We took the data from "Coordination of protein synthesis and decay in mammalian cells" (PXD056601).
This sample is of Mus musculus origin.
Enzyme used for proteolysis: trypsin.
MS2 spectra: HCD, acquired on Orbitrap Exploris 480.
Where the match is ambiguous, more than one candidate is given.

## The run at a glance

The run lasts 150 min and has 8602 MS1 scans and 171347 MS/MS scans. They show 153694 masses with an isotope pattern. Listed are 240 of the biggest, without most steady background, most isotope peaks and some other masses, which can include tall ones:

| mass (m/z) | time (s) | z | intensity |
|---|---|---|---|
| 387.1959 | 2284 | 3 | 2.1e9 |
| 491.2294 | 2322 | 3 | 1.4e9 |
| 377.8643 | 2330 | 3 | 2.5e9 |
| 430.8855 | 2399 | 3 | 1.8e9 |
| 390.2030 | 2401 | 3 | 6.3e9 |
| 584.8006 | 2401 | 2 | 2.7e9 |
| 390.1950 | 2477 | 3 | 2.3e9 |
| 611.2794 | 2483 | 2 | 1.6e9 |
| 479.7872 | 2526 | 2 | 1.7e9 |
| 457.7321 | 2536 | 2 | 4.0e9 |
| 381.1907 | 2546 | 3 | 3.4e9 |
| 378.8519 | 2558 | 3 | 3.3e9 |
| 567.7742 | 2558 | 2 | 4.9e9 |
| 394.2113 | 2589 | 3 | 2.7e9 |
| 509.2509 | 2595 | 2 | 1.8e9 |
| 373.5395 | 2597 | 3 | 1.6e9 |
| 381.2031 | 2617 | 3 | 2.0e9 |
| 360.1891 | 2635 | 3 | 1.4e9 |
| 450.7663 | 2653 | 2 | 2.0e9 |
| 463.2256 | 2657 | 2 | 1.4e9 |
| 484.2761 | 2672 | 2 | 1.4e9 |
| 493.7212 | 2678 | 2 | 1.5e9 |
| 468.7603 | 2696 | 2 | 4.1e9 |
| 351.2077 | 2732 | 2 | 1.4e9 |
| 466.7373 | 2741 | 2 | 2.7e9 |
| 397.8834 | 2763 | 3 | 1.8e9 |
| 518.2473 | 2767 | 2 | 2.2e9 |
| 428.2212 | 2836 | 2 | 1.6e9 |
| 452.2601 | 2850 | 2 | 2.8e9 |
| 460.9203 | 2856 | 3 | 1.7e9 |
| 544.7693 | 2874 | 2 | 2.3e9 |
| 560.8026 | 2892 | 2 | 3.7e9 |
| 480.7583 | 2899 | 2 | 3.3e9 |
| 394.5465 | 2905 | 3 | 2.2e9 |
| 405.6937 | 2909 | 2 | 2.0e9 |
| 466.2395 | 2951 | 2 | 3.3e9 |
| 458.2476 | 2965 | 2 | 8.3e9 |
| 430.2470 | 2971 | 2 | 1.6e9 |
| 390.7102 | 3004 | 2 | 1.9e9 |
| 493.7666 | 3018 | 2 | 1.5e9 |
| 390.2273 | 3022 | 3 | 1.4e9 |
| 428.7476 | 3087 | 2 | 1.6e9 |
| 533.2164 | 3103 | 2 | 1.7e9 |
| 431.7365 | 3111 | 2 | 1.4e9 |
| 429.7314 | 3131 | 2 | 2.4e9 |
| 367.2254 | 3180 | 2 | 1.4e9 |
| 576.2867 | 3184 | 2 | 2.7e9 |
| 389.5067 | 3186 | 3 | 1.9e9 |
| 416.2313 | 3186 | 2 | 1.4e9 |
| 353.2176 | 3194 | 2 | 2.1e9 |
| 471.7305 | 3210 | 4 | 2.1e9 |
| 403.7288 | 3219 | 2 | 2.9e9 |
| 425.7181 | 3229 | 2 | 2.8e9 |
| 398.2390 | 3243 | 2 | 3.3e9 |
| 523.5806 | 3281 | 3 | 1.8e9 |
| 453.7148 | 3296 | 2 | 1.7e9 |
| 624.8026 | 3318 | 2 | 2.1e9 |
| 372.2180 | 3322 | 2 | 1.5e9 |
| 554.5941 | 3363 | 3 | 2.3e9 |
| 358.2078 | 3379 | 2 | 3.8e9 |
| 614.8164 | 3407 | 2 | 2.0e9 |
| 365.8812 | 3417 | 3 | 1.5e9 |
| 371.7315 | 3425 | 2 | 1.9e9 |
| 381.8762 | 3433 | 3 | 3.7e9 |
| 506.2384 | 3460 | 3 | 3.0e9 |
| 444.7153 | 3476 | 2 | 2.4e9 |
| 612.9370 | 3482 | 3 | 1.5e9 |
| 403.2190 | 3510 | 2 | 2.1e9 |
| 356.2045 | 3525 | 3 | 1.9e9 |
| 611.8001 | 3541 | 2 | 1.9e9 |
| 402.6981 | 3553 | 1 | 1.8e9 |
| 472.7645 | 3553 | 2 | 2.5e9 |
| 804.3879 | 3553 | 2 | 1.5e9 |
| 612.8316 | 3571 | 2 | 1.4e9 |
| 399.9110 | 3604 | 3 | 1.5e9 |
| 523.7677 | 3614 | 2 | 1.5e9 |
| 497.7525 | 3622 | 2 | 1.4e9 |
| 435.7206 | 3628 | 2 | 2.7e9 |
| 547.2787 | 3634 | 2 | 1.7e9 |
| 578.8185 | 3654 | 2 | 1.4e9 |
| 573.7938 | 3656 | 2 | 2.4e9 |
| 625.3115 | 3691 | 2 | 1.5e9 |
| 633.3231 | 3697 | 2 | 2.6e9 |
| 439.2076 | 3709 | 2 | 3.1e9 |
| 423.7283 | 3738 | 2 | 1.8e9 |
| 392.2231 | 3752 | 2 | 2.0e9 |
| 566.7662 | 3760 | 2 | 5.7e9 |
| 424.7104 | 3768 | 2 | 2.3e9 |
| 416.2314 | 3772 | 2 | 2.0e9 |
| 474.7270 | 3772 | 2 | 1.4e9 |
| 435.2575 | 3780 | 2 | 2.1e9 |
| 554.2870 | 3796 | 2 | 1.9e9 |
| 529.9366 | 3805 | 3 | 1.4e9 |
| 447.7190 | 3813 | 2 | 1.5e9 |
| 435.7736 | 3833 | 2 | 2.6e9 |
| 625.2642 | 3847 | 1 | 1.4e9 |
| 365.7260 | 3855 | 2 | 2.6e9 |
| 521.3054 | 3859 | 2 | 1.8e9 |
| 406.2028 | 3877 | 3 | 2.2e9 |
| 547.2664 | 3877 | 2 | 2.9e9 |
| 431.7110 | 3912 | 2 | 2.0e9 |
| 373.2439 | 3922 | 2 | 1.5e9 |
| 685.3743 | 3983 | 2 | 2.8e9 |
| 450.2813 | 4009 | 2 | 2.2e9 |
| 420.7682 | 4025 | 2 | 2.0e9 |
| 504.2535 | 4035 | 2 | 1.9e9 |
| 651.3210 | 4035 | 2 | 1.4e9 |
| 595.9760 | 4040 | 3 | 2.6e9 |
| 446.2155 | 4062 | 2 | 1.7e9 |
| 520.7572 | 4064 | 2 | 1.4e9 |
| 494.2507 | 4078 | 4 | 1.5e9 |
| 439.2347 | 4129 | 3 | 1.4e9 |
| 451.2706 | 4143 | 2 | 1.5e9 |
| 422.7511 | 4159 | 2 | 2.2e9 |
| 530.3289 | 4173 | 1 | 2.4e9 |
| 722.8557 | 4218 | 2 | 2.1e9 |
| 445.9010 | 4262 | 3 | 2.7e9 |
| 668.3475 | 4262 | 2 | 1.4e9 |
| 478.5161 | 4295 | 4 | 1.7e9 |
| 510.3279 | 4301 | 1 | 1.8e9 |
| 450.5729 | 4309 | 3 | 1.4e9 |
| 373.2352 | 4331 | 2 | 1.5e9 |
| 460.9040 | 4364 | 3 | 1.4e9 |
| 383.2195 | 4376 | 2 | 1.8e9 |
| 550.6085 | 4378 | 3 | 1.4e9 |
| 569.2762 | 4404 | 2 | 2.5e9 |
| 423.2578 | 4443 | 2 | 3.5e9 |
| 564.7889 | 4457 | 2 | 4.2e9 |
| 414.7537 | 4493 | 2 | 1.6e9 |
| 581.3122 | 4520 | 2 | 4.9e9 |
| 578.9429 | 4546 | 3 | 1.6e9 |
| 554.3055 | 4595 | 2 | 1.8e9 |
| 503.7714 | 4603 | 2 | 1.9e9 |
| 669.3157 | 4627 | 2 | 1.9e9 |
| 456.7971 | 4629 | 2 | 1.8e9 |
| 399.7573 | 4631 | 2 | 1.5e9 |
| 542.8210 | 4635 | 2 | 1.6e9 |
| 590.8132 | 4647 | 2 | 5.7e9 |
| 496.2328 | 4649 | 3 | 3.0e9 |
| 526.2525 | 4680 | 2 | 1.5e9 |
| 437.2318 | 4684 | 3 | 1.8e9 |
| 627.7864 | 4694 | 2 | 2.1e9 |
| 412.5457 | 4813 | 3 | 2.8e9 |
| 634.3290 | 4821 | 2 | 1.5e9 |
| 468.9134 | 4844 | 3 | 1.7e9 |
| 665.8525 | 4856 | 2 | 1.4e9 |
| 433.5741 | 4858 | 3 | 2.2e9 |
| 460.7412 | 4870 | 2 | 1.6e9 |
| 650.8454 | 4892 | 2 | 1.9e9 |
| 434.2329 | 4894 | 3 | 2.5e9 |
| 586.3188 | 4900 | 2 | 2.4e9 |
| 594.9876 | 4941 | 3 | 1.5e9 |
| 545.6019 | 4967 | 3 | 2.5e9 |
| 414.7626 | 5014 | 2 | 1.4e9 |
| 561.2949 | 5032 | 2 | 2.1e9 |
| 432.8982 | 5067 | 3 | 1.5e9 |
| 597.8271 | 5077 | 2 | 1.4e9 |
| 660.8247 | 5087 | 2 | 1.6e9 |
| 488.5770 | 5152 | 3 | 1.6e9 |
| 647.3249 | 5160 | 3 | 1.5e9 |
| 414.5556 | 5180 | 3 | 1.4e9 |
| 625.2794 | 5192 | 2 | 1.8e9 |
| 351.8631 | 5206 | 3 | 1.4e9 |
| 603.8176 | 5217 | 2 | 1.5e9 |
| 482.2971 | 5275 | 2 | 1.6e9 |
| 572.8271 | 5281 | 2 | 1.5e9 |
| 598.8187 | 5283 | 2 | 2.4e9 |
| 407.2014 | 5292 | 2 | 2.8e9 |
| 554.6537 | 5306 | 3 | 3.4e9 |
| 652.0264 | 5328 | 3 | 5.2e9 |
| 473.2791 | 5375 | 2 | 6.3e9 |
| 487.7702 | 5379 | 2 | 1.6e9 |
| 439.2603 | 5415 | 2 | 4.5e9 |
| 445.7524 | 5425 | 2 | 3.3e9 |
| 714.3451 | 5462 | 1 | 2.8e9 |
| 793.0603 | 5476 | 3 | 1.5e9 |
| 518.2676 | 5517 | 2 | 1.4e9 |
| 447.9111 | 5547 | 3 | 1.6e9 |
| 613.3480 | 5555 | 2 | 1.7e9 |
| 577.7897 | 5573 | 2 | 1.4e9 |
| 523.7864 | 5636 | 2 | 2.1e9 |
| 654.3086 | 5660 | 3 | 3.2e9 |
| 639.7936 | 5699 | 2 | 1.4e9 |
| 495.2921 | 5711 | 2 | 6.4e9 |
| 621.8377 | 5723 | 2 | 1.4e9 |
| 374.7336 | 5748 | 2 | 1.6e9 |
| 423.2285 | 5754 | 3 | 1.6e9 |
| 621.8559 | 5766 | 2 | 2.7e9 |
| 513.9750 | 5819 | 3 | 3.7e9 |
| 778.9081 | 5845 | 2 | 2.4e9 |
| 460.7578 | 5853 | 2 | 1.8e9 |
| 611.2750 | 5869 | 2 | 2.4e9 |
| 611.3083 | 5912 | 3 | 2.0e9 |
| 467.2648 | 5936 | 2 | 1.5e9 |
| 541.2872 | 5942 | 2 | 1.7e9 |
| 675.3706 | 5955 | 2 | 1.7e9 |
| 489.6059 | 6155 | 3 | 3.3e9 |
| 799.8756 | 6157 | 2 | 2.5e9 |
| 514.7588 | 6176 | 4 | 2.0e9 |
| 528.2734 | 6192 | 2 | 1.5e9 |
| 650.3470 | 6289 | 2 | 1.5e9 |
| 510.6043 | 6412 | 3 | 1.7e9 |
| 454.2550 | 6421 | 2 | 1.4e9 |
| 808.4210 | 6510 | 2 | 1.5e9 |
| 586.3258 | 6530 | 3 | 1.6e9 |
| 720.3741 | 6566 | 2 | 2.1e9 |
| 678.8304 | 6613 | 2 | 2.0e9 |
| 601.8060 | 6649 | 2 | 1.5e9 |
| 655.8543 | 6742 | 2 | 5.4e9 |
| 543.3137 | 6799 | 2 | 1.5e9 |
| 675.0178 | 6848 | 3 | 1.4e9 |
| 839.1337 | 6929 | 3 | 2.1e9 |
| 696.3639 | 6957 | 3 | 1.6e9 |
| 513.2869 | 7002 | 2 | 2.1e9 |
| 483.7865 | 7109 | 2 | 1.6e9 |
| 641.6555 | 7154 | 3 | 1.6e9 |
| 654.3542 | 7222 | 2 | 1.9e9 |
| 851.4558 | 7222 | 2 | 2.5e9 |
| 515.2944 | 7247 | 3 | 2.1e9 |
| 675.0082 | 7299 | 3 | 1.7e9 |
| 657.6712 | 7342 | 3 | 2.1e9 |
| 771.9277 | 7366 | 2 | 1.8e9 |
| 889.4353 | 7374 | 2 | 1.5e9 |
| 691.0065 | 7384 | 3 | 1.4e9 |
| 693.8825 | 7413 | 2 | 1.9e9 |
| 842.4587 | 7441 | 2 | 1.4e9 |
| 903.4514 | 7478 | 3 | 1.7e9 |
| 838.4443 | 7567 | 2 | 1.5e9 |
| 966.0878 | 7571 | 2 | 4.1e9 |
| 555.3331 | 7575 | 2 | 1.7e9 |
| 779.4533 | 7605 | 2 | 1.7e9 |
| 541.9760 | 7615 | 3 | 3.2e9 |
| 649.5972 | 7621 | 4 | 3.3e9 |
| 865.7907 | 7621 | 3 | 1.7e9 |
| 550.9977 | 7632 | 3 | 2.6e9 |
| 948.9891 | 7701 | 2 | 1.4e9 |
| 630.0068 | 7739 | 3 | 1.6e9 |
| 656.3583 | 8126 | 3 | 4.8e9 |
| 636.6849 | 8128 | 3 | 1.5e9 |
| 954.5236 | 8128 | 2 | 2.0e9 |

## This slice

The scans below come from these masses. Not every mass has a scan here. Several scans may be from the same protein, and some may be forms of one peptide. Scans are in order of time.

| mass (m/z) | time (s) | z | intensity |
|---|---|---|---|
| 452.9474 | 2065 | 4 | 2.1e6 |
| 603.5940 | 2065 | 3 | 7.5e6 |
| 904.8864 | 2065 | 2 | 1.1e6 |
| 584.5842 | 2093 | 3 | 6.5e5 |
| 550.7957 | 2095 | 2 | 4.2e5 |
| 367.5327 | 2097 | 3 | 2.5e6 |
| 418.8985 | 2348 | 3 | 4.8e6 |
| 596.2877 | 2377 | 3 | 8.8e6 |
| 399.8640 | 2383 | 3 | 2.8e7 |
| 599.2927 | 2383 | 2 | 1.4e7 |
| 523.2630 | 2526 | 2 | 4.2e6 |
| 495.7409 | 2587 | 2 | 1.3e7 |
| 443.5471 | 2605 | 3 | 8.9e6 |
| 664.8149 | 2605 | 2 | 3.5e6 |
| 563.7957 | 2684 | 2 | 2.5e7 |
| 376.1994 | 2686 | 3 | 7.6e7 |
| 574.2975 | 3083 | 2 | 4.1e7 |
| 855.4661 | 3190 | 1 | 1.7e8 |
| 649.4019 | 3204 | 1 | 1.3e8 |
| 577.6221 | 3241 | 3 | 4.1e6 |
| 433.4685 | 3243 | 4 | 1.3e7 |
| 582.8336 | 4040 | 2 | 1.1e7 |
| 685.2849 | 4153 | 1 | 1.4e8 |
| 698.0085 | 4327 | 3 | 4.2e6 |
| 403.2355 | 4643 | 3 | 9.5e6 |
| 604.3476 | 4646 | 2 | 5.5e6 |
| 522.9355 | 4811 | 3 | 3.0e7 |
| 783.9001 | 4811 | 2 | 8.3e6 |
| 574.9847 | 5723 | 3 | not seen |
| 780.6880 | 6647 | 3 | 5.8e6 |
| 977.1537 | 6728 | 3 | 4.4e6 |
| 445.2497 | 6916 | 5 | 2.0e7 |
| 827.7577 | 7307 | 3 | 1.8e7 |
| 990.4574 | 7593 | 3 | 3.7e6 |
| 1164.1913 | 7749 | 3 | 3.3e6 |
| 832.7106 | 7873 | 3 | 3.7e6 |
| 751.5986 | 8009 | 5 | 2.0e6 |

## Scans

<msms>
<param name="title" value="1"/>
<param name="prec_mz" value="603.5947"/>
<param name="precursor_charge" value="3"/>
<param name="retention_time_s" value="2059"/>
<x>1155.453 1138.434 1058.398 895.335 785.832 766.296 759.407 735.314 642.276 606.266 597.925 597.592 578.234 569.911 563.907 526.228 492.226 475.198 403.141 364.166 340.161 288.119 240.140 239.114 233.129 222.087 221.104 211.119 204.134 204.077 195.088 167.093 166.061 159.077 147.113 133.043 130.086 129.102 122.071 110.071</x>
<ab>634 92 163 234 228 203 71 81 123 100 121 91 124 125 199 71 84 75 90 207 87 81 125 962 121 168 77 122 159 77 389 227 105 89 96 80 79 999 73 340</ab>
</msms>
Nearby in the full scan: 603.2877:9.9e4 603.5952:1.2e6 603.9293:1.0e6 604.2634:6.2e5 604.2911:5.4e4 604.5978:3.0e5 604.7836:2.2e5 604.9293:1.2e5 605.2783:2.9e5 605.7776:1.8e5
Interpreted peaks:
H immonium	110.07
y1-H2O	129.10
y1-NH3	130.09
C(cam) immonium	133.04
y1	147.11
internal-TG	159.08
y2	204.13
a2	211.12
b2-H2O	221.10
b2	239.11
internal-TGE	288.12
b3	340.16
y3	364.17
internal-C[+57.0215]NQ	403.14
y4-NH3	475.20
y4	492.23
b5	526.23
y14+++	569.91
y9++	578.23
p-H2O+++	597.59
p-NH3+++	597.93
y5	606.27
y10++	642.28
y12++	735.31
y6	766.30
y13++	785.83
y7	895.34
y8	1058.40
y9-NH3	1138.43
y9	1155.45
Leading candidate: THTGEKPYEC[+57.0215]NQC[+57.0215]GK
How sure: 99%

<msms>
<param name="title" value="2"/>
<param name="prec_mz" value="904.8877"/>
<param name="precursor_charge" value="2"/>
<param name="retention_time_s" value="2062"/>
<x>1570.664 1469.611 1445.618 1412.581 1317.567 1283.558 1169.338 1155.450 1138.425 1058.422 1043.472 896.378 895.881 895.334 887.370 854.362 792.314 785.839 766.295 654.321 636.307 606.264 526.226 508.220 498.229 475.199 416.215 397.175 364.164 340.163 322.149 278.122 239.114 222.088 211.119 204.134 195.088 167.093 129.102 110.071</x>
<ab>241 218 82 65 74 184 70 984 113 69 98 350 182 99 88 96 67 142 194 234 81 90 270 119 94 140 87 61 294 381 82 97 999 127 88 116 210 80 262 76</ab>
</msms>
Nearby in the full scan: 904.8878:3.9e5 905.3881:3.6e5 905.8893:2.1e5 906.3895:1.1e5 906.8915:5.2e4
The same neutral mass as scan 1, in a different charge state and at about the same time. Shared peaks include scan 1's y2, y3, y5, y6, y7, y8, y9 and y13++.
Interpreted peaks:
H immonium	110.07
y1-H2O	129.10
y2	204.13
a2	211.12
b2	239.11
b3-H2O	322.15
b3	340.16
y3	364.16
internal-TGEK	416.22
y4-NH3	475.20
a5	498.23
b5-H2O	508.22
b5	526.23
y5	606.26
b6-H2O	636.31
b6	654.32
y6	766.30
y13++	785.84
y14++	854.36
y7	895.33
p-H2O++	895.88
p-NH3++	896.38
b9	1043.47
y8	1058.42
y9-NH3	1138.43
y9	1155.45
y10	1283.56
b11	1317.57
y11	1412.58
b12	1445.62
y12	1469.61
y13	1570.66
Leading candidate: THTGEKPYEC[+57.0215]NQC[+57.0215]GK
How sure: 99%

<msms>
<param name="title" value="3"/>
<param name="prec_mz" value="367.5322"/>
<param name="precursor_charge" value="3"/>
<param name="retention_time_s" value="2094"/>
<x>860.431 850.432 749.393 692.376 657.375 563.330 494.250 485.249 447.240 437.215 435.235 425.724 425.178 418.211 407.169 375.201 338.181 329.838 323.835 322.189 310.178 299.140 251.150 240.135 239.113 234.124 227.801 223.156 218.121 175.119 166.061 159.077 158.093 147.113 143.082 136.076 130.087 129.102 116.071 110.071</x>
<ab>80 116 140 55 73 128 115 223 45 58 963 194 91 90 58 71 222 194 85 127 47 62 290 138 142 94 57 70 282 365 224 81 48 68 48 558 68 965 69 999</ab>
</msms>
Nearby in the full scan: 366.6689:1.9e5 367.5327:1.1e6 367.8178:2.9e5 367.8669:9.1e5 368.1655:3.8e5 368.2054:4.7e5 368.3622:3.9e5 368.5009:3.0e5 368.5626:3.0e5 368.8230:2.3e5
Interpreted peaks:
H immonium	110.07
Y immonium	136.08
y1-NH3	158.09
internal-TG	159.08
y1	175.12
y3++	218.12
a2	223.16
internal-HT	239.11
b2	251.15
y8+++	329.84
y2	338.18
y6++	375.20
y3-NH3	418.21
internal-HTGE	425.18
y7++	425.72
y3	435.24
y8-H2O++	485.25
y8++	494.25
y4	563.33
y5	692.38
y6	749.39
Leading candidate: IHTGEKPYR
How sure: 99%

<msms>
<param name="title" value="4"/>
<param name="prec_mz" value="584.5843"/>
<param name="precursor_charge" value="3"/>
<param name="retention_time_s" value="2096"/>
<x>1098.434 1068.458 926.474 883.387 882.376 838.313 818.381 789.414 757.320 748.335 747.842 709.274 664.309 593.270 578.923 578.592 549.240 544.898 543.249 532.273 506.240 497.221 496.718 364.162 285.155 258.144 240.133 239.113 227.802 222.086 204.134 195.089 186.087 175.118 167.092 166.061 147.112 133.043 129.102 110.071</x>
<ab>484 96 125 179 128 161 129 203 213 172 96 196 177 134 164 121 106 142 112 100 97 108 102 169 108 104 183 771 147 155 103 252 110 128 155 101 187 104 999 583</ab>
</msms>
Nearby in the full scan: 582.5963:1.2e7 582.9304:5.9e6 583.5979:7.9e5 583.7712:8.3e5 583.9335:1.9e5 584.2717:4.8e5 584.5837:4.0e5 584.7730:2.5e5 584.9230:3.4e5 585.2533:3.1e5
Interpreted peaks:
H immonium	110.07
y1-H2O	129.10
C(cam) immonium	133.04
y1	147.11
internal-GQ	186.09
y2	204.13
b2	239.11
internal-EK-H2O	240.13
internal-EK	258.14
y3	364.16
y5	549.24
p-H2O+++	578.59
p-H2O+++ isotope	578.92
y6	709.27
y13++	757.32
y7	838.31
y9	1098.43
Leading candidate: THTGEKPYEC[+57.0215]GQC[+57.0215]GK
How sure: 98%
Probable second peptide in the scan: VGQAM[+15.9949]ASTEEK (2+, m/z 583.77): b3 285.16, y4 506.24, y6 664.31, y8 882.38

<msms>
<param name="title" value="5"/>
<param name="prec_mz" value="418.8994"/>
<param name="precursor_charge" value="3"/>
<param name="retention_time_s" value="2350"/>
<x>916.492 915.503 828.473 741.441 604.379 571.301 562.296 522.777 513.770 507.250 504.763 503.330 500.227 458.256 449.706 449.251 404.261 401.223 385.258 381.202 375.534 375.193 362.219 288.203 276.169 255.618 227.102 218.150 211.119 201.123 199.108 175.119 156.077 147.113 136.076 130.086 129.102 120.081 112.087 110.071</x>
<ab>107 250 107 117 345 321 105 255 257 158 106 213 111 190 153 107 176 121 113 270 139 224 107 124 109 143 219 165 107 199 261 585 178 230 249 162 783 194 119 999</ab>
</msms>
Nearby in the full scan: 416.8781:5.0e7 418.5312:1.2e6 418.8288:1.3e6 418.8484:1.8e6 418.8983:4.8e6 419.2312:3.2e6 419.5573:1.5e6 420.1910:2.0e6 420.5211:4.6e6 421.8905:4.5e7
Interpreted peaks:
H immonium	110.07
R-NH3 immonium	112.09
y1-H2O	129.10
y1-NH3	130.09
y1	147.11
internal-PE-CO	199.11
internal-SL	201.12
internal-PE	227.10
y6-H2O++	362.22
y10+++	381.20
y8-H2O++	449.25
y8++	458.26
y4	503.33
y9-H2O++	513.77
y9++	522.78
y10-H2O++	562.30
y10++	571.30
y5	604.38
y6	741.44
y7	828.47
y8	915.50
Leading candidate: LPESSHTSLRK
How sure: 99%

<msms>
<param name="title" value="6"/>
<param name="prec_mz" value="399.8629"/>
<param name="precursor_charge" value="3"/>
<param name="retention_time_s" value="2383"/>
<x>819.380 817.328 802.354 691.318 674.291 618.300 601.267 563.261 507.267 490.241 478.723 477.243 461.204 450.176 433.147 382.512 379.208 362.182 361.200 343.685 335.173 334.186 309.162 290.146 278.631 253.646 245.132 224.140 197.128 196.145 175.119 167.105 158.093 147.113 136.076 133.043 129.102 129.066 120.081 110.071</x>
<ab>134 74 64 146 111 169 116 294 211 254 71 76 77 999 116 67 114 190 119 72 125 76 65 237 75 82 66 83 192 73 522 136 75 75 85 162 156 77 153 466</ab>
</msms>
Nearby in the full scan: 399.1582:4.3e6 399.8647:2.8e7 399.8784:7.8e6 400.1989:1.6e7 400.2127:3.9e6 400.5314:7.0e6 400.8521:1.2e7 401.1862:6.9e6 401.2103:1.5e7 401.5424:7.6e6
Interpreted peaks:
H immonium	110.07
C(cam) immonium	133.04
y1-NH3	158.09
y1	175.12
b2-H2O	224.14
b4-H2O++	245.13
y2	290.15
b5-H2O++	309.16
b3-H2O	361.20
b3-NH3	362.18
b3	379.21
y3-NH3	433.15
y3	450.18
y7++	478.72
b4-NH3	490.24
b4	507.27
y4	563.26
b5-NH3	618.30
y5-NH3	674.29
y5	691.32
y6-NH3	802.35
y6	819.38
Leading candidate: QIHQQLC[+57.0215]DR
How sure: 99%

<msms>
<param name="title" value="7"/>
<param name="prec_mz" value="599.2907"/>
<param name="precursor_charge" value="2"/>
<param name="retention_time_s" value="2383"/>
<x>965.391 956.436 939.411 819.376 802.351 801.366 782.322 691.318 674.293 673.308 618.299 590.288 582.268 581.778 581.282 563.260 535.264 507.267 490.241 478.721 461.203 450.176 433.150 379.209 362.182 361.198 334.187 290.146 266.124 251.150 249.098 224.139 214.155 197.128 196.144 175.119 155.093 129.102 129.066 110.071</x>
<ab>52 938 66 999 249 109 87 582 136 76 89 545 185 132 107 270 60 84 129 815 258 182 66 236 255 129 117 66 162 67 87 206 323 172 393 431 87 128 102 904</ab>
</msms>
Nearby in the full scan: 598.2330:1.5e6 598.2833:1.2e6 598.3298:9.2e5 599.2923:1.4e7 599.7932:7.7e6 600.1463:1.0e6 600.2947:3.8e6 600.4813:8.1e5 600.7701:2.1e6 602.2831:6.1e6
The same neutral mass as scan 6, in a different charge state and at about the same time. The peaks in common include scan 6's b4, y1, y2, y3, y4, y5, y6 and y7++.
Interpreted peaks:
H immonium	110.07
y1	175.12
a2	214.16
b2-H2O	224.14
internal-IH	251.15
internal-HQ	266.12
y2	290.15
b3-H2O	361.20
b3-NH3	362.18
b3	379.21
y3-NH3	433.15
y3	450.18
y7++	478.72
b4-NH3	490.24
b4	507.27
y8++	535.26
y4	563.26
p-H2O++	590.29
b5-NH3	618.30
y5-H2O	673.31
y5-NH3	674.29
y5	691.32
y6-H2O	801.37
y6-NH3	802.35
y6	819.38
y7-NH3	939.41
y7	956.44
Leading candidate: QIHQQLC[+57.0215]DR
How sure: 99%

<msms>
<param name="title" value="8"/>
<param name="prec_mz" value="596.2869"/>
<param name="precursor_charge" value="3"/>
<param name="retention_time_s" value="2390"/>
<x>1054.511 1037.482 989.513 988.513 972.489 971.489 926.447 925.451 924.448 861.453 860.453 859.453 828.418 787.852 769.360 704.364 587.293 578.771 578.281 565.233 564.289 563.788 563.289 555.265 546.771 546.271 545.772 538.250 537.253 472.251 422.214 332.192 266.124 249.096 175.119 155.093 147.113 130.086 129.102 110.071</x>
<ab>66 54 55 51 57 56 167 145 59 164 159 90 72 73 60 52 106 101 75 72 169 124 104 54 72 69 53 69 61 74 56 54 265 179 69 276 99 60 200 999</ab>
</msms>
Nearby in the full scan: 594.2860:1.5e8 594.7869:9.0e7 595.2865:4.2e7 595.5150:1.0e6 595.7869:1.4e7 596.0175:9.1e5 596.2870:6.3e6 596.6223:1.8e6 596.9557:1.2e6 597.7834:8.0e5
Interpreted peaks:
H immonium	110.07
y1	175.12
y4	565.23
y13++	787.85
Leading candidate: IVHRNDGTETVC[+57.0215]TER
How sure: 60%

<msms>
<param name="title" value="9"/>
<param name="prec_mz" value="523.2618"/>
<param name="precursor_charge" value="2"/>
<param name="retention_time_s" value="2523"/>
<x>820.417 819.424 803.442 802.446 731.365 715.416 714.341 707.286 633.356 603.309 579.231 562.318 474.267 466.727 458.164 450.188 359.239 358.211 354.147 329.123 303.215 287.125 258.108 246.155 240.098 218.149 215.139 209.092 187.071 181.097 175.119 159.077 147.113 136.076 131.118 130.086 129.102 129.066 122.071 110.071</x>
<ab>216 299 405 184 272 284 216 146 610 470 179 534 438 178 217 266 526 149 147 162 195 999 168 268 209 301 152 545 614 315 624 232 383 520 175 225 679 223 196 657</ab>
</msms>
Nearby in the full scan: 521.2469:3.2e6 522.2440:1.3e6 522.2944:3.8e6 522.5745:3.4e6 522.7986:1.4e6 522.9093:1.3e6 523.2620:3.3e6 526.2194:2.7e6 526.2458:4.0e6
Interpreted peaks:
y1-H2O	129.10
y1-NH3	130.09
y1	147.11
b2-H2O	209.09
y2	218.15
internal-GEA-H2O	240.10
internal-GEA	258.11
y6	562.32
y7	633.36
y9	819.42
Leading candidate: EPGEAGSSIAK
How sure: 99%

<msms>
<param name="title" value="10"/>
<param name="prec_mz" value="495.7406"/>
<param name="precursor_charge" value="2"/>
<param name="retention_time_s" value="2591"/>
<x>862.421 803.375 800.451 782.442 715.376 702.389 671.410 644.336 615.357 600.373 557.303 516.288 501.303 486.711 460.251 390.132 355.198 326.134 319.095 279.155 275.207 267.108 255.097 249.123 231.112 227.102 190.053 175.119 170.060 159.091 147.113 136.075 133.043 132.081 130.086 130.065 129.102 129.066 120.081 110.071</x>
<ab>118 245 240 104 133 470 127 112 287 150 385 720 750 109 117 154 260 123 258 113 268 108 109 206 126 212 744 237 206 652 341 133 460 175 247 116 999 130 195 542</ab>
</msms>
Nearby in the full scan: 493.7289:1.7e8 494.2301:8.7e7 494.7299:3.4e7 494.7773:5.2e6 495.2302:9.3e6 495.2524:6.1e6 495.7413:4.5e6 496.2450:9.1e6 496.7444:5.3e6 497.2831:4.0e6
Interpreted peaks:
b2	129.07
C(cam) immonium	133.04
y1	175.12
y5	516.29
y6	615.36
y7	702.39
y8	862.42
Leading candidate: GAC[+57.0215]SVGANVR
How sure: 99%

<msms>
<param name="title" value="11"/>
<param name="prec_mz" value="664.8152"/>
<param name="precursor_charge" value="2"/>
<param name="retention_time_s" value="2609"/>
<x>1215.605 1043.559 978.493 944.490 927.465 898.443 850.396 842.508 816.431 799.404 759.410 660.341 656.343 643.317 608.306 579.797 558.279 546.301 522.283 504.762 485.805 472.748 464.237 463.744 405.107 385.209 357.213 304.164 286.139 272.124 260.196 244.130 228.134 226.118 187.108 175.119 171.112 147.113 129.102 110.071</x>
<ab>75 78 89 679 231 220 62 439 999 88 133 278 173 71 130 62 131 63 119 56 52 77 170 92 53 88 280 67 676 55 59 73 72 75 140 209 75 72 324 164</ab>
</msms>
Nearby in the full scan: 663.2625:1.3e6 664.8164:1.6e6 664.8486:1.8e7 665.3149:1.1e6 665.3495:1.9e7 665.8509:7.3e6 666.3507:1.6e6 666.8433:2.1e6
Interpreted peaks:
H immonium	110.07
y1-H2O	129.10
y1	147.11
y2	260.20
y3-H2O	357.21
y5	643.32
y8	898.44
Leading candidate: TSNQPGTMHDLK
How sure: 90%

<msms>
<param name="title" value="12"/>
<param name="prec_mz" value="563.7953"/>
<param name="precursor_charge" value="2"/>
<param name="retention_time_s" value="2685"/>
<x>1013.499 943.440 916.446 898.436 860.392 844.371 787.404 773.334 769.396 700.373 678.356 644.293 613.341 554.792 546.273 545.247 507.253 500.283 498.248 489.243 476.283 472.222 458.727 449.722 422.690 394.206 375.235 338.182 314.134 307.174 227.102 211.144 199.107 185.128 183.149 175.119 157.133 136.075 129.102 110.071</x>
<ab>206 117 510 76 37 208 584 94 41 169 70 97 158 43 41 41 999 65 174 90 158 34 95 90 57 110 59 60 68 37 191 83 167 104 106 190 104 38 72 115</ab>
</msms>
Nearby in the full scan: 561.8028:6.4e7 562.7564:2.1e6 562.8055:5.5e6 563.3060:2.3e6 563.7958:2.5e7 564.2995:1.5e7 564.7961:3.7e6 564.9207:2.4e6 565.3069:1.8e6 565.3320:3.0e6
Against scan 5, this peptide measures about 128.10 Da lighter. Moved by the same mass: scan 5's y4 to 375.24 (y3 here), y5 to 476.28 (y4 here), y6 to 613.34 (y5 here), y7 to 700.37 (y6 here), y8 to 787.40 (y7 here).
Interpreted peaks:
H immonium	110.07
y1	175.12
a2	183.15
internal-PE-CO	199.11
b2	211.14
internal-PE	227.10
y5++	307.17
internal-PES	314.13
y3	375.24
y7++	394.21
y8-H2O++	449.72
y8++	458.73
y4	476.28
y9-H2O++	498.25
y9++	507.25
p-H2O++	554.79
y5	613.34
y6	700.37
y7-H2O	769.40
y7	787.40
y8-H2O	898.44
y8	916.45
y9	1013.50
Leading candidate: LPESSHTSLR
How sure: 99%

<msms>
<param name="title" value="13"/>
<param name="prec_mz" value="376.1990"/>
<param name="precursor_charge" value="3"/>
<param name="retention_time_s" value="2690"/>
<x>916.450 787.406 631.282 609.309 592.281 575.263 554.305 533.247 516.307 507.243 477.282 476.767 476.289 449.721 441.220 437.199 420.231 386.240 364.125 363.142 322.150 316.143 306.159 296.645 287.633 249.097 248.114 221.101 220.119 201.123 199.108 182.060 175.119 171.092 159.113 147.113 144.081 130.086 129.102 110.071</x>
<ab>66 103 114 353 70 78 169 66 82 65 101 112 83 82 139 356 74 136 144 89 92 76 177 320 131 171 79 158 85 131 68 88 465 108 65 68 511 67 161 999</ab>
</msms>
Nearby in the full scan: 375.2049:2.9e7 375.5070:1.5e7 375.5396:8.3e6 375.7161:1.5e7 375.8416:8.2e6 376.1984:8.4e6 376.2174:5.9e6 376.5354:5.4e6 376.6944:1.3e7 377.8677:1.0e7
Same neutral mass as scan 12, in a different charge state and at about the same time. The peaks in common include scan 12's y1, y4, y7 and y8.
Interpreted peaks:
H immonium	110.07
y1	175.12
y8-H2O++	449.72
y4	476.29
y7	787.41
y8	916.45
Leading candidate: LPESSHTSLR
How sure: 90%

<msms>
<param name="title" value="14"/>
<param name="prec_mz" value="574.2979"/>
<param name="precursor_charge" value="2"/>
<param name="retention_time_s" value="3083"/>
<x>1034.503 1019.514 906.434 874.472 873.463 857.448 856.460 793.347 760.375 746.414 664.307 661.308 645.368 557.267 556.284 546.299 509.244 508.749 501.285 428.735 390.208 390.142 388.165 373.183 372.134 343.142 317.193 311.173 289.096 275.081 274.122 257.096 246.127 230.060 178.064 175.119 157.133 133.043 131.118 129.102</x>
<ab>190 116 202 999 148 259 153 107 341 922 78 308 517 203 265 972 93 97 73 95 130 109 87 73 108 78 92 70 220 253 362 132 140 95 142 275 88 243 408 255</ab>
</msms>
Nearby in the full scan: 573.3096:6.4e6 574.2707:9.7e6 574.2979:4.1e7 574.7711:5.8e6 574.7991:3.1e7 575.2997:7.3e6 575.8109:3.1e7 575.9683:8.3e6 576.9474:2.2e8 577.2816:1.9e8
Interpreted peaks:
C(cam) immonium	133.04
y1	175.12
a2	246.13
b2	274.12
internal-C[+57.0215]Q	289.10
internal-C[+57.0215]QT-H2O	372.13
y3-NH3	373.18
internal-C[+57.0215]QT	390.14
y3	390.21
y8-H2O++	428.74
y9-H2O++	508.75
y9-NH3++	509.24
y5	546.30
y6	645.37
y7	746.41
y8-H2O	856.46
y8-NH3	857.45
y8	874.47
y9	1034.50
Leading candidate: IC[+57.0215]QTVGVNTR
How sure: 99%

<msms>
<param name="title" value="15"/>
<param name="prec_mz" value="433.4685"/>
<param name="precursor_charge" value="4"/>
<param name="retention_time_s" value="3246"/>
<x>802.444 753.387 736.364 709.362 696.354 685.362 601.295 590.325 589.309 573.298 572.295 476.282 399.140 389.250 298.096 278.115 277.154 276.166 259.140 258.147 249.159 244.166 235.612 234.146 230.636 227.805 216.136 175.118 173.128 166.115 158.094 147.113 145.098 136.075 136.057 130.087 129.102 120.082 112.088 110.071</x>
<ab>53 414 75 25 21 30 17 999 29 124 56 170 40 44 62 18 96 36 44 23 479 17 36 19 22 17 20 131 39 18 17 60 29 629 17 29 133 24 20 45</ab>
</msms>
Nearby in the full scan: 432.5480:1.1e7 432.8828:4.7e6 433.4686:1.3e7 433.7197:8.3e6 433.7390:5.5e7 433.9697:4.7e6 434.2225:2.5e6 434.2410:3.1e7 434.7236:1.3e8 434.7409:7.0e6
Interpreted peaks:
H immonium	110.07
y1-H2O	129.10
y1-NH3	130.09
y1	147.11
b2	298.10
b3	399.14
y7	802.44
Leading candidate: C[+57.0215]HTVESSKPNSLMLK
How sure: 90%

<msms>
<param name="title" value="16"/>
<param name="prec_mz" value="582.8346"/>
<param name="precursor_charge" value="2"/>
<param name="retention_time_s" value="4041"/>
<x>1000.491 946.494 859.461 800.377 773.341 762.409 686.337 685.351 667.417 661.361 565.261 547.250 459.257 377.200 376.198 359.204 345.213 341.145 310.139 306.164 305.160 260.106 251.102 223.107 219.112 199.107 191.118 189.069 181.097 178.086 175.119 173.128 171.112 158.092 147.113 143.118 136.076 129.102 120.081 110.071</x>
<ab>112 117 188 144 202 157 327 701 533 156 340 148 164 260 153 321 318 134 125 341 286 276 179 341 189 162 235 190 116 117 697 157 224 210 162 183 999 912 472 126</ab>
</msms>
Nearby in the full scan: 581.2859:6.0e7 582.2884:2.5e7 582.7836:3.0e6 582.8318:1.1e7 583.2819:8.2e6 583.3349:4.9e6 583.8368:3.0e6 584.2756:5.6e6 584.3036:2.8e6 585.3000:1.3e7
Interpreted peaks:
a2	143.12
b2	171.11
y6	667.42
Leading candidate: AVPTEPPVQKV
How sure: 60%
Probable second peptide in the scan: YSLDPENPTK (2+, m/z 582.28): y1 147.11, b2 251.10, y3 345.21, y4 459.26, y6 685.35, y7 800.38, y9 1000.49

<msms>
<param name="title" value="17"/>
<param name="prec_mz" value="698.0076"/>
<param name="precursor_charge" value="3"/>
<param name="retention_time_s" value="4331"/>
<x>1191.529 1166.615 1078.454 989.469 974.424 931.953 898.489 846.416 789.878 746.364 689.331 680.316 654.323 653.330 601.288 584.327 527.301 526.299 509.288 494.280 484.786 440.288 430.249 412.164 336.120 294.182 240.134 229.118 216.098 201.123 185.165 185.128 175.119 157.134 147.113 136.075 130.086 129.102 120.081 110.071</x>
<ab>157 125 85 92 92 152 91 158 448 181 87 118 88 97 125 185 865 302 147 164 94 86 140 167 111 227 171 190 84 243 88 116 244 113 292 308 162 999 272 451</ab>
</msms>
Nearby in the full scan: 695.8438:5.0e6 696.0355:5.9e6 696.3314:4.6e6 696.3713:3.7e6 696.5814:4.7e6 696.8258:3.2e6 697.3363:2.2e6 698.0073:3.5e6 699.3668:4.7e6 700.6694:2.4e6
Interpreted peaks:
y1	175.12
a2	201.12
b2	229.12
y13++	746.36
y14++	789.88
y15++	846.42
y17++	931.95
y18++	989.47
Leading candidate: LDGNLSTQTGETRVPTMDR isolated at M+1
How sure: 90%

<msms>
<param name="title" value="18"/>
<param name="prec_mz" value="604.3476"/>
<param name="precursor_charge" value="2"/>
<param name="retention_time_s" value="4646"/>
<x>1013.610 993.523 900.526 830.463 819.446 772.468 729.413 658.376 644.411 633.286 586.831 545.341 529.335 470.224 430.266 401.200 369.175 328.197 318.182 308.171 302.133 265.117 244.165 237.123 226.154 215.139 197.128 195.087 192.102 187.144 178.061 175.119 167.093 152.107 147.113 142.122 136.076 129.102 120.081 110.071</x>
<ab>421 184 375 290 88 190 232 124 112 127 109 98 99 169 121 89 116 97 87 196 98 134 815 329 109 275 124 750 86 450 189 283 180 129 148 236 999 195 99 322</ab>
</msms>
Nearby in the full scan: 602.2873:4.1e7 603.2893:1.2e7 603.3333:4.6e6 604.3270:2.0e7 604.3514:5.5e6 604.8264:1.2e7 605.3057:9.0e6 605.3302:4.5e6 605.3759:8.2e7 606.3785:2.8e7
Interpreted peaks:
H immonium	110.07
a2	167.09
y1	175.12
b2	195.09
b3	308.17
y3-NH3	328.20
y5	545.34
y6	644.41
y7	772.47
y8	900.53
y9	1013.61
Leading candidate: GHLQQVLSGLR
How sure: 99%
Probable second peptide in the scan: LTYTAEVSVPK (2+, m/z 604.33): y1 147.11, b2 215.14, y2 244.17, y4 430.27, y5 529.34, y6 658.38, y7 729.41, y8 830.46, y9 993.52

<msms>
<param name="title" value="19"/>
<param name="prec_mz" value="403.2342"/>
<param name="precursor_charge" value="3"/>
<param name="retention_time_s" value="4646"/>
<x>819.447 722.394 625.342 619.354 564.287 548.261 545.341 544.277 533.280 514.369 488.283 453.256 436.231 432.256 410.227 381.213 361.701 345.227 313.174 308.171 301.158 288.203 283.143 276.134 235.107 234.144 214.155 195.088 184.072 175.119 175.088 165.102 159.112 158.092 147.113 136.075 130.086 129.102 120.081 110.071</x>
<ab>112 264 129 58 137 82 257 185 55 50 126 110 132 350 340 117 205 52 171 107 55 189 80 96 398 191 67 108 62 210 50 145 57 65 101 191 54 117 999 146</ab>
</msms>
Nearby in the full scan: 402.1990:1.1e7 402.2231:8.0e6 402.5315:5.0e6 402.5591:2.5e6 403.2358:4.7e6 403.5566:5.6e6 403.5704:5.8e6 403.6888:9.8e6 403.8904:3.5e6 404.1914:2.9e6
Same neutral mass as scan 18, in a different charge state and at about the same time. The peaks in common include that scan's b2, b3, y1 and y5.
Interpreted peaks:
H immonium	110.07
y1-NH3	158.09
y1	175.12
b2	195.09
y2	288.20
b3	308.17
y3	345.23
y4	432.26
b4	436.23
y5	545.34
b5	564.29
Leading candidate: GHLQQVLSGLR
How sure: 99%
Probable second peptide in the scan: FQIPPHAELR (3+, m/z 403.22): b2 276.13, y4 488.28, y5 625.34, y6 722.39, y7 819.45

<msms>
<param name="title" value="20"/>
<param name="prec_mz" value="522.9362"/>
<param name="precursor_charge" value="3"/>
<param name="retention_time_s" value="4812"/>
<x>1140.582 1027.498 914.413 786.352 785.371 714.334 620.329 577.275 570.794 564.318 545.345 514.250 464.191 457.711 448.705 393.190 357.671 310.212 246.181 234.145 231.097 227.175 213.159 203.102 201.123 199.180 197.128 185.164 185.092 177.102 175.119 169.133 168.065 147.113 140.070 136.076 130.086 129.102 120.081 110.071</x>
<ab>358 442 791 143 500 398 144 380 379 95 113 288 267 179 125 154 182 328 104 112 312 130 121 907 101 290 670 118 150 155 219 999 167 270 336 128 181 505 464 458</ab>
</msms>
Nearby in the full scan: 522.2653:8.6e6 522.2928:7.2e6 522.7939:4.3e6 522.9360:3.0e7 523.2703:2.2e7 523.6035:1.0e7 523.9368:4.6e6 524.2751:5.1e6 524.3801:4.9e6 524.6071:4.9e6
Interpreted peaks:
H immonium	110.07
internal-PV-CO	169.13
y1	175.12
internal-VL-CO	185.16
internal-PV	197.13
internal-LI-CO	199.18
a2	203.10
internal-VL	213.16
internal-LI	227.18
b2	231.10
internal-PVL	310.21
y5++	357.67
y6++	393.19
y7-H2O++	448.71
y7++	457.71
y3	464.19
y8++	514.25
y9++	570.79
y4	577.28
y10++	620.33
y5	714.33
y6	785.37
y7	914.41
y8	1027.50
y9	1140.58
Leading candidate: TEPVLIEAHIC[+57.0215]ER
How sure: 99%

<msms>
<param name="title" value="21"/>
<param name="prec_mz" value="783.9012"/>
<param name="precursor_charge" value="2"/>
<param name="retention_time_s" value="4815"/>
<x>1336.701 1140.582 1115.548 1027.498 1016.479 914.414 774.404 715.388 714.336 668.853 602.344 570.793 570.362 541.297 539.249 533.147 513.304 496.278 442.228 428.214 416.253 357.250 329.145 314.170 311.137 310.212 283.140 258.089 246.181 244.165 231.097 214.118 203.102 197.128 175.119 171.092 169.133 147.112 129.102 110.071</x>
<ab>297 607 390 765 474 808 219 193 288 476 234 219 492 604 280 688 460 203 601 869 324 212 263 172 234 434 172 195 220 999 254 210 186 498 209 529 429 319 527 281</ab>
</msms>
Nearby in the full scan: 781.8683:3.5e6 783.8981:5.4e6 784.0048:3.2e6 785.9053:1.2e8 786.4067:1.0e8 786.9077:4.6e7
The same neutral mass as scan 20, at another charge and at about the same time. Recurring here: scan 20's b2, y1, y5, y7, y8, y9 and y9++.
Interpreted peaks:
H immonium	110.07
y1	175.12
a2	203.10
b2	231.10
internal-PVL	310.21
internal-IEA	314.17
y9++	570.79
y11++	668.85
y5	714.34
y7	914.41
y8	1027.50
y9	1140.58
y11	1336.70
Leading candidate: TEPVLIEAHIC[+57.0215]ER
How sure: 99%

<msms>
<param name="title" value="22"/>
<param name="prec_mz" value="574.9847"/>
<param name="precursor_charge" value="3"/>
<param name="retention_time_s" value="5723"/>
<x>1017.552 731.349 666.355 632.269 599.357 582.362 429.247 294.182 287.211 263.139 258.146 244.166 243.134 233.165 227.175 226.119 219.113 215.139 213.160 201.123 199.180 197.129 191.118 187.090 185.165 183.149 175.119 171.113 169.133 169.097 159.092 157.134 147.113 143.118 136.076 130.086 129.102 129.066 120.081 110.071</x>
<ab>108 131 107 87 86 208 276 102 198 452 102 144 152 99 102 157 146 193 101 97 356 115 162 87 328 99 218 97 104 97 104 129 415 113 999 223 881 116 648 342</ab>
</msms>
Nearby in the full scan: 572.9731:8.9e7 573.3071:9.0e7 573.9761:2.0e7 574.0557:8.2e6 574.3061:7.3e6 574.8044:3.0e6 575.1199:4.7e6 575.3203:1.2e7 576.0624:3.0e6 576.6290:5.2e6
Interpreted peaks:
y1-H2O	129.10
y1-NH3	130.09
Y immonium	136.08
y1	147.11
a2	185.17
b2	213.16
y9	1017.55
Leading candidate: LVTDYLDEKAVQSLK isolated at M+1
How sure: 60%

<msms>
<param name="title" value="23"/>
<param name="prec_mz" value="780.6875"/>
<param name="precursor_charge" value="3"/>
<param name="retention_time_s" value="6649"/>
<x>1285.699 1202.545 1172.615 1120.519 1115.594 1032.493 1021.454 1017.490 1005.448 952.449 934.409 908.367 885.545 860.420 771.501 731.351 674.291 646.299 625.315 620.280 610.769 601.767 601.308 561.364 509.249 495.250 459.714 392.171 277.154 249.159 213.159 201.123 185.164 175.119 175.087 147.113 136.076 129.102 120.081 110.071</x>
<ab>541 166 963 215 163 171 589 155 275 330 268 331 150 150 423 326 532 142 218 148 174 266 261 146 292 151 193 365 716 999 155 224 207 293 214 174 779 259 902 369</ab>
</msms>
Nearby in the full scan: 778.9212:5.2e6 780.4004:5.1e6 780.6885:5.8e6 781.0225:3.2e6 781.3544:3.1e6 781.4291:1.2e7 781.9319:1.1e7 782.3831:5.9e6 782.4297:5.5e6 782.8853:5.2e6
Interpreted peaks:
Y immonium	136.08
y1	175.12
y3	392.17
b10-H2O++	601.77
b10++	610.77
y5	620.28
a5	646.30
b5	674.29
y7	908.37
b7	934.41
b8	1005.45
y8	1021.45
y9	1120.52
Leading candidate: REDC[+57.0215]LPYANTVLQC[+57.0215]LDGC[+57.0215]R
How sure: 99%
Probable second peptide in the scan: IYIGDDNPLTLTVK (2+, m/z 781.43): y1 147.11, b2 277.15, y7 771.50, y8 885.55, y10 1115.59, y11 1172.62, y12 1285.70

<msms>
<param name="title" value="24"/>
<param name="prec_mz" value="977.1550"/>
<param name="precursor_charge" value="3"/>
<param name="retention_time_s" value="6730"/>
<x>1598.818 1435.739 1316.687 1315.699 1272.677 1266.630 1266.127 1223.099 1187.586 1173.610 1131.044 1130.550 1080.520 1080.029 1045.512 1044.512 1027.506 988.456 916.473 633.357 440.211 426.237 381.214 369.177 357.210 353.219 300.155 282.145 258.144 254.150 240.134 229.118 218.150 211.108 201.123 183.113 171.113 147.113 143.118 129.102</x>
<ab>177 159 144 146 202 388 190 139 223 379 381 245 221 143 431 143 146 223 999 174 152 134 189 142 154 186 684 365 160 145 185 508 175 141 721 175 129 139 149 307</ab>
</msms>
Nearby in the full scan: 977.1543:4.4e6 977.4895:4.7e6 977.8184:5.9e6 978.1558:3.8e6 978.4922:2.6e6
Compared with scan 9, the neutral mass is about 1883.93 Da heavier. The peaks in common include scan 9's y1, y2 and y7.
Interpreted peaks:
y1-H2O	129.10
internal-VA-CO	143.12
y1	147.11
internal-VA	171.11
a2	201.12
b2-H2O	211.11
y2	218.15
b2	229.12
internal-KE-H2O	240.13
internal-KE	258.14
b3-H2O	282.15
b3	300.16
b4-H2O	381.21
y7	633.36
y10	916.47
y11-H2O	1027.51
y19++	1044.51
y11	1045.51
y20++	1080.03
y21++	1130.55
y21++ isotope	1131.04
y12	1173.61
y24++	1266.13
y24++ isotope	1266.63
y13	1272.68
y14	1435.74
y15	1598.82
Leading candidate: EVAVSALTALC[+57.0215]SEYYVKEPGEAGSSIAK
How sure: 99%

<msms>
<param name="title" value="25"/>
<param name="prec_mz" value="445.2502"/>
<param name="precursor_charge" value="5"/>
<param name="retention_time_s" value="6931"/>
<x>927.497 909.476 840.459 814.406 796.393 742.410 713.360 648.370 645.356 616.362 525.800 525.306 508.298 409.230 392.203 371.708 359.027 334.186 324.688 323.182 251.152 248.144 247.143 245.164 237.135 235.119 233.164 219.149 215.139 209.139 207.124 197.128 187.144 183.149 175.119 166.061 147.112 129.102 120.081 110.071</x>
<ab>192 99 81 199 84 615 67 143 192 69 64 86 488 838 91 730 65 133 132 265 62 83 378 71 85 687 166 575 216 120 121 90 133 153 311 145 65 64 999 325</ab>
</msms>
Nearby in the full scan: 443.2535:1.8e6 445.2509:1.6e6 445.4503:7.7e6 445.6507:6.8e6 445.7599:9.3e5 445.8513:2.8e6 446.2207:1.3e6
Interpreted peaks:
H immonium	110.07
F immonium	120.08
y1	175.12
internal-LT-CO	187.14
internal-VP	197.13
internal-PH-CO	207.12
internal-HV-CO	209.14
internal-LT	215.14
a2	219.15
internal-PH	235.12
internal-HV	237.14
b2	247.14
y6+++	248.14
internal-LH	251.15
y5++	323.18
internal-PHV	334.19
y6++	371.71
y3-NH3	392.20
y3	409.23
y4	508.30
y9++	525.31
y5	645.36
y6	742.41
Leading candidate: VFLTLLHFDSPPIPHVPHR
How sure: 90%

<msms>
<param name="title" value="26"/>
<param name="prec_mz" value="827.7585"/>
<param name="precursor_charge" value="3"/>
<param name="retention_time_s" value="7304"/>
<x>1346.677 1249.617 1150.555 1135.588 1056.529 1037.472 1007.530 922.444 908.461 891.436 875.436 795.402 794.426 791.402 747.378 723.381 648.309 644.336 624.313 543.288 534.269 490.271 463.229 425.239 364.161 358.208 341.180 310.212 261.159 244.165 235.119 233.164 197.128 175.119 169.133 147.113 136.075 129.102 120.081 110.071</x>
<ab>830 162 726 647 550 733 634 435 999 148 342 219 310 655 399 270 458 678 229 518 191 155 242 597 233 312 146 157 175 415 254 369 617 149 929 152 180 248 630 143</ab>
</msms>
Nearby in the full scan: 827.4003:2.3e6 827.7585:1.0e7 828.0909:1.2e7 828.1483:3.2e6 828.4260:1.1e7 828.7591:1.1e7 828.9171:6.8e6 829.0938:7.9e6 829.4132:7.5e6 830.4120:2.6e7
Interpreted peaks:
H immonium	110.07
F immonium	120.08
y1-H2O	129.10
y1	147.11
internal-PV-CO	169.13
internal-PV	197.13
a2	233.16
internal-PH	235.12
y2	244.17
b2	261.16
internal-PVL	310.21
y3-NH3	341.18
b3	358.21
internal-PHE	364.16
internal-PVLD	425.24
internal-PHEV	463.23
internal-PHEVA	534.27
y5	543.29
b5	624.31
y6	644.34
internal-PHEVAN	648.31
b6	723.38
y7	791.40
b7	794.43
b8-NH3	891.44
b8	908.46
y8	922.44
b9	1007.53
y9	1037.47
b10	1135.59
y10	1150.56
y11	1249.62
y12	1346.68
Leading candidate: LFPHEVANVQPVLDMFTGQNPK
How sure: 99%

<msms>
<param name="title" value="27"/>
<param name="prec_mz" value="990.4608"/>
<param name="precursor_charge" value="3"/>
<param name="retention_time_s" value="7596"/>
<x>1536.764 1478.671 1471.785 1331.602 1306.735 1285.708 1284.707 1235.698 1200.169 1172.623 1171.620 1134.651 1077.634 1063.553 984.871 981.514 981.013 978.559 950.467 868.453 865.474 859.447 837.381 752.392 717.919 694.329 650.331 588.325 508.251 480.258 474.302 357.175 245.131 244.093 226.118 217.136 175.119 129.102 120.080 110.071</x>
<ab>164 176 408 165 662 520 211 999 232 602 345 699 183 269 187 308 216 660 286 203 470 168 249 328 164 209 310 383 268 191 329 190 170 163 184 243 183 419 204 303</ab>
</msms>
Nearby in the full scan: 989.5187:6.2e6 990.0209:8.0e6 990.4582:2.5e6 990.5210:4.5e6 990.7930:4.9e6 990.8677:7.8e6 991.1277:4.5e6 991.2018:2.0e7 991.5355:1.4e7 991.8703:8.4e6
Interpreted peaks:
H immonium	110.07
F immonium	120.08
y1-H2O	129.10
a2	217.14
b2	245.13
y5	650.33
y11	1331.60
y12	1478.67
Leading candidate: MLDQLLANGC[+57.0215]FDIFTAEENHPFC[+57.0215]VK
How sure: 60%
Probable second peptide in the scan: EAATQAHQILGSTIDKATGVLLYDLVSR (3+, m/z 990.87): y1 175.12, y4 474.30, y6 752.39, b8 837.38, y7 865.47, b9 950.47, y8 978.56, b10 1063.55, y9 1077.63, y10 1134.65, y11 1235.70, y12 1306.74, b15 1536.76

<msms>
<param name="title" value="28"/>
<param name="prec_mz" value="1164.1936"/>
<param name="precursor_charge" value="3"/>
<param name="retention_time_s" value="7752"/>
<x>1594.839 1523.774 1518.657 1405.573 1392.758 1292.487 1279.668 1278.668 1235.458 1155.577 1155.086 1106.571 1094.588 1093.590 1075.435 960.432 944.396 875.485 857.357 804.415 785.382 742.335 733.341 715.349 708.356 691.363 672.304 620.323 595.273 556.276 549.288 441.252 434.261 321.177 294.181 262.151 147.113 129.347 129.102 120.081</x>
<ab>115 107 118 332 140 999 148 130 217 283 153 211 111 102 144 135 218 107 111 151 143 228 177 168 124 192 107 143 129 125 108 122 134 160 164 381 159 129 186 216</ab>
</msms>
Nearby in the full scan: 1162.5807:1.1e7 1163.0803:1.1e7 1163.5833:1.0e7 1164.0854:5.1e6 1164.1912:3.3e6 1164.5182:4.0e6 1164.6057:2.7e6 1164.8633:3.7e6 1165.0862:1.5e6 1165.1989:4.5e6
Interpreted peaks:
y2	262.15
b6	595.27
b7	708.36
y6	742.34
y7	857.36
y8	944.40
y9	1075.44
y10	1235.46
y11	1292.49
y12	1405.57
y13	1518.66
Leading candidate: GPPDEVIC[+57.0215]KENISEVYAALLGC[+57.0215]MSDYTTDSR
How sure: 90%

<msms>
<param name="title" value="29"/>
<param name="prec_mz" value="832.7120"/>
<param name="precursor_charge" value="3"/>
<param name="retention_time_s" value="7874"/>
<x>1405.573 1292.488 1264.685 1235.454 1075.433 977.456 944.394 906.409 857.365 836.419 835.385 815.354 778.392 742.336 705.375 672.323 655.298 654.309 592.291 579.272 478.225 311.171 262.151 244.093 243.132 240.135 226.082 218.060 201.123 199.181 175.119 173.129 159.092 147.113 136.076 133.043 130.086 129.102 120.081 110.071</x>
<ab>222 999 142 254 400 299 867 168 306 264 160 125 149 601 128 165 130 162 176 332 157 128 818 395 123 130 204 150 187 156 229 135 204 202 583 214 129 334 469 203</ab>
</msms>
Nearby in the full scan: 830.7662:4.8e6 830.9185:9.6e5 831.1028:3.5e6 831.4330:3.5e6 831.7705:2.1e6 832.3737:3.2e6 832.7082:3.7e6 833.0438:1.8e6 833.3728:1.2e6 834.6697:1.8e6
Interpreted peaks:
C(cam) immonium	133.04
Y immonium	136.08
internal-IS-CO	173.13
y1	175.12
internal-IS	201.12
internal-GC[+57.0215]	218.06
b2-H2O	226.08
b2	244.09
y2	262.15
y4	478.23
y5	579.27
b6-H2O	654.31
b6-NH3	655.30
b6	672.32
y6	742.34
b7	835.39
y7	857.37
y8	944.39
b9	977.46
y9	1075.43
y11	1292.49
y12	1405.57
Leading candidate: ENISEVYAALLGC[+57.0215]MSDYTTDSR isolated at M+1
How sure: 99%

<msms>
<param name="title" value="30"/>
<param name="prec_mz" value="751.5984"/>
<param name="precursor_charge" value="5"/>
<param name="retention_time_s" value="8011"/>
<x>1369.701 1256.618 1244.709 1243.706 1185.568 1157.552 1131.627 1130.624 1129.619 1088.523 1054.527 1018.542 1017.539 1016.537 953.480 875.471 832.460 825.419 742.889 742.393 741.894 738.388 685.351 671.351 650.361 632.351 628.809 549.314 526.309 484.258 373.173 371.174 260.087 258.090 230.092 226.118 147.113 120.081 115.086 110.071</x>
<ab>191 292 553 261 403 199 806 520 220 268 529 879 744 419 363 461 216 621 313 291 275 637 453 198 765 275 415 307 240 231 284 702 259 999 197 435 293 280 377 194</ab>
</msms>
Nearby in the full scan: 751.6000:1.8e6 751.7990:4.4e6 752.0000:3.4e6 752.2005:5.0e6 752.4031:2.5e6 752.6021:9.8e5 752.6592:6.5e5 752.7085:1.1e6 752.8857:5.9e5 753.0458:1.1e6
Interpreted peaks:
H immonium	110.07
F immonium	120.08
y4	526.31
b5	549.31
b6-H2O	632.35
b6	650.36
y6	738.39
y7	825.42
b8	875.47
y8	953.48
y9	1054.53
y10	1185.57
Leading candidate: ALHNLTPQVPEYIAMHVFPALLLMTQSPDLHTR
How sure: 90%

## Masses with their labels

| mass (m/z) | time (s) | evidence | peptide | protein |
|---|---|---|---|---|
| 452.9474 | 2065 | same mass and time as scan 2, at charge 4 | THTGEKPYEC[+57.0215]NQC[+57.0215]GK | Zfp180 (or a close relative) |
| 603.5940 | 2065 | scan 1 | THTGEKPYEC[+57.0215]NQC[+57.0215]GK | Zfp180 (or a close relative) |
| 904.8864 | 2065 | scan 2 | THTGEKPYEC[+57.0215]NQC[+57.0215]GK | Zfp180 (or a close relative) |
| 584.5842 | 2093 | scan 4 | THTGEKPYEC[+57.0215]GQC[+57.0215]GK | Zfp180 |
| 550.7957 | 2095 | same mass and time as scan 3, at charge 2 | IHTGEKPYR | Zfp180 (or a close relative) |
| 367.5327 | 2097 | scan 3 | IHTGEKPYR | Zfp180 (or a close relative) |
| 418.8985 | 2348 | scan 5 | LPESSHTSLRK | Tbcd |
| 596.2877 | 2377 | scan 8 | IVHRNDGTETVC[+57.0215]TER (uncertain) | Gtf3c5, if the peptide is right |
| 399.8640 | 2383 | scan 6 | QIHQQLC[+57.0215]DR | Tbcd |
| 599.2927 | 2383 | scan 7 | QIHQQLC[+57.0215]DR | Tbcd |
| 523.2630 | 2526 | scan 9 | EPGEAGSSIAK | Tbcd |
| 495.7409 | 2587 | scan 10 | GAC[+57.0215]SVGANVR | Tbcd |
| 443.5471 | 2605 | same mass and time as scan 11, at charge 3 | TSNQPGTMHDLK | Gtf3c5 |
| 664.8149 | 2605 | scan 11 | TSNQPGTMHDLK | Gtf3c5 |
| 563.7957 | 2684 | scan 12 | LPESSHTSLR | Tbcd |
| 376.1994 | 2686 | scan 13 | LPESSHTSLR | Tbcd |
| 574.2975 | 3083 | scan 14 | IC[+57.0215]QTVGVNTR | Tbcd |
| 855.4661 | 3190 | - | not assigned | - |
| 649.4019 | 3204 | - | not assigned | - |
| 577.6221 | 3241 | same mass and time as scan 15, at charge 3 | C[+57.0215]HTVESSKPNSLMLK | Mospd2 |
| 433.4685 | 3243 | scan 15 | C[+57.0215]HTVESSKPNSLMLK | Mospd2 |
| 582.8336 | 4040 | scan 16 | AVPTEPPVQKV (uncertain) | Slc35b2, if the peptide is right |
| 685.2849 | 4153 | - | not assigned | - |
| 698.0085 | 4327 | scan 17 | LDGNLSTQTGETRVPTMDR isolated at M+1 | Tbcd |
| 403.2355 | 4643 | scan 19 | GHLQQVLSGLR | Tbcd |
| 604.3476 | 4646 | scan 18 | GHLQQVLSGLR | Tbcd |
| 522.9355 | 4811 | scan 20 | TEPVLIEAHIC[+57.0215]ER | Tbcd |
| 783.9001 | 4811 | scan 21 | TEPVLIEAHIC[+57.0215]ER | Tbcd |
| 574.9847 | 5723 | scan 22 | LVTDYLDEKAVQSLK isolated at M+1 (uncertain) | Tbcd, if the peptide is right |
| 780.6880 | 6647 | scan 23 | REDC[+57.0215]LPYANTVLQC[+57.0215]LDGC[+57.0215]R | Tbcd |
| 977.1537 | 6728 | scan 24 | EVAVSALTALC[+57.0215]SEYYVKEPGEAGSSIAK | Tbcd |
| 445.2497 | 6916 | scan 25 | VFLTLLHFDSPPIPHVPHR | Tbcd |
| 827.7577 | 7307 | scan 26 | LFPHEVANVQPVLDMFTGQNPK | Tbcd |
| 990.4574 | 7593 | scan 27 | MLDQLLANGC[+57.0215]FDIFTAEENHPFC[+57.0215]VK (uncertain) | Tbcd, if the peptide is right |
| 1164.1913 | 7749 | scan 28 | GPPDEVIC[+57.0215]KENISEVYAALLGC[+57.0215]MSDYTTDSR | Tbcd |
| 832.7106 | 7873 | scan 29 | ENISEVYAALLGC[+57.0215]MSDYTTDSR isolated at M+1 | Tbcd |
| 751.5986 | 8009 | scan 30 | ALHNLTPQVPEYIAMHVFPALLLMTQSPDLHTR | Tbcd |

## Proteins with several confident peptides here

- Scans 1, 2, 3 and 4: 3 peptides of Zinc finger protein 180 (Zfp180, Q6NZI9). These scans cover residues 367-375, 563-577 and 591-605 of its 655 residues. 2 of the peptides could also come from a close relative.
- Scans 5, 6, 7, 9, 10, 12, 13, 14, 17, 18, 19, 20, 21, 23, 24, 25, 26, 28, 29 and 30: 16 peptides of Tubulin-specific chaperone D (Tbcd, Q8BYA0). These scans cover residues 121-142, 170-188, 266-295, 457-466, 588-620, 659-667, 729-756, 791-801, 827-867, 892-904 and 927-945 of its 1196 residues. Scans 22 and 27 may belong here too.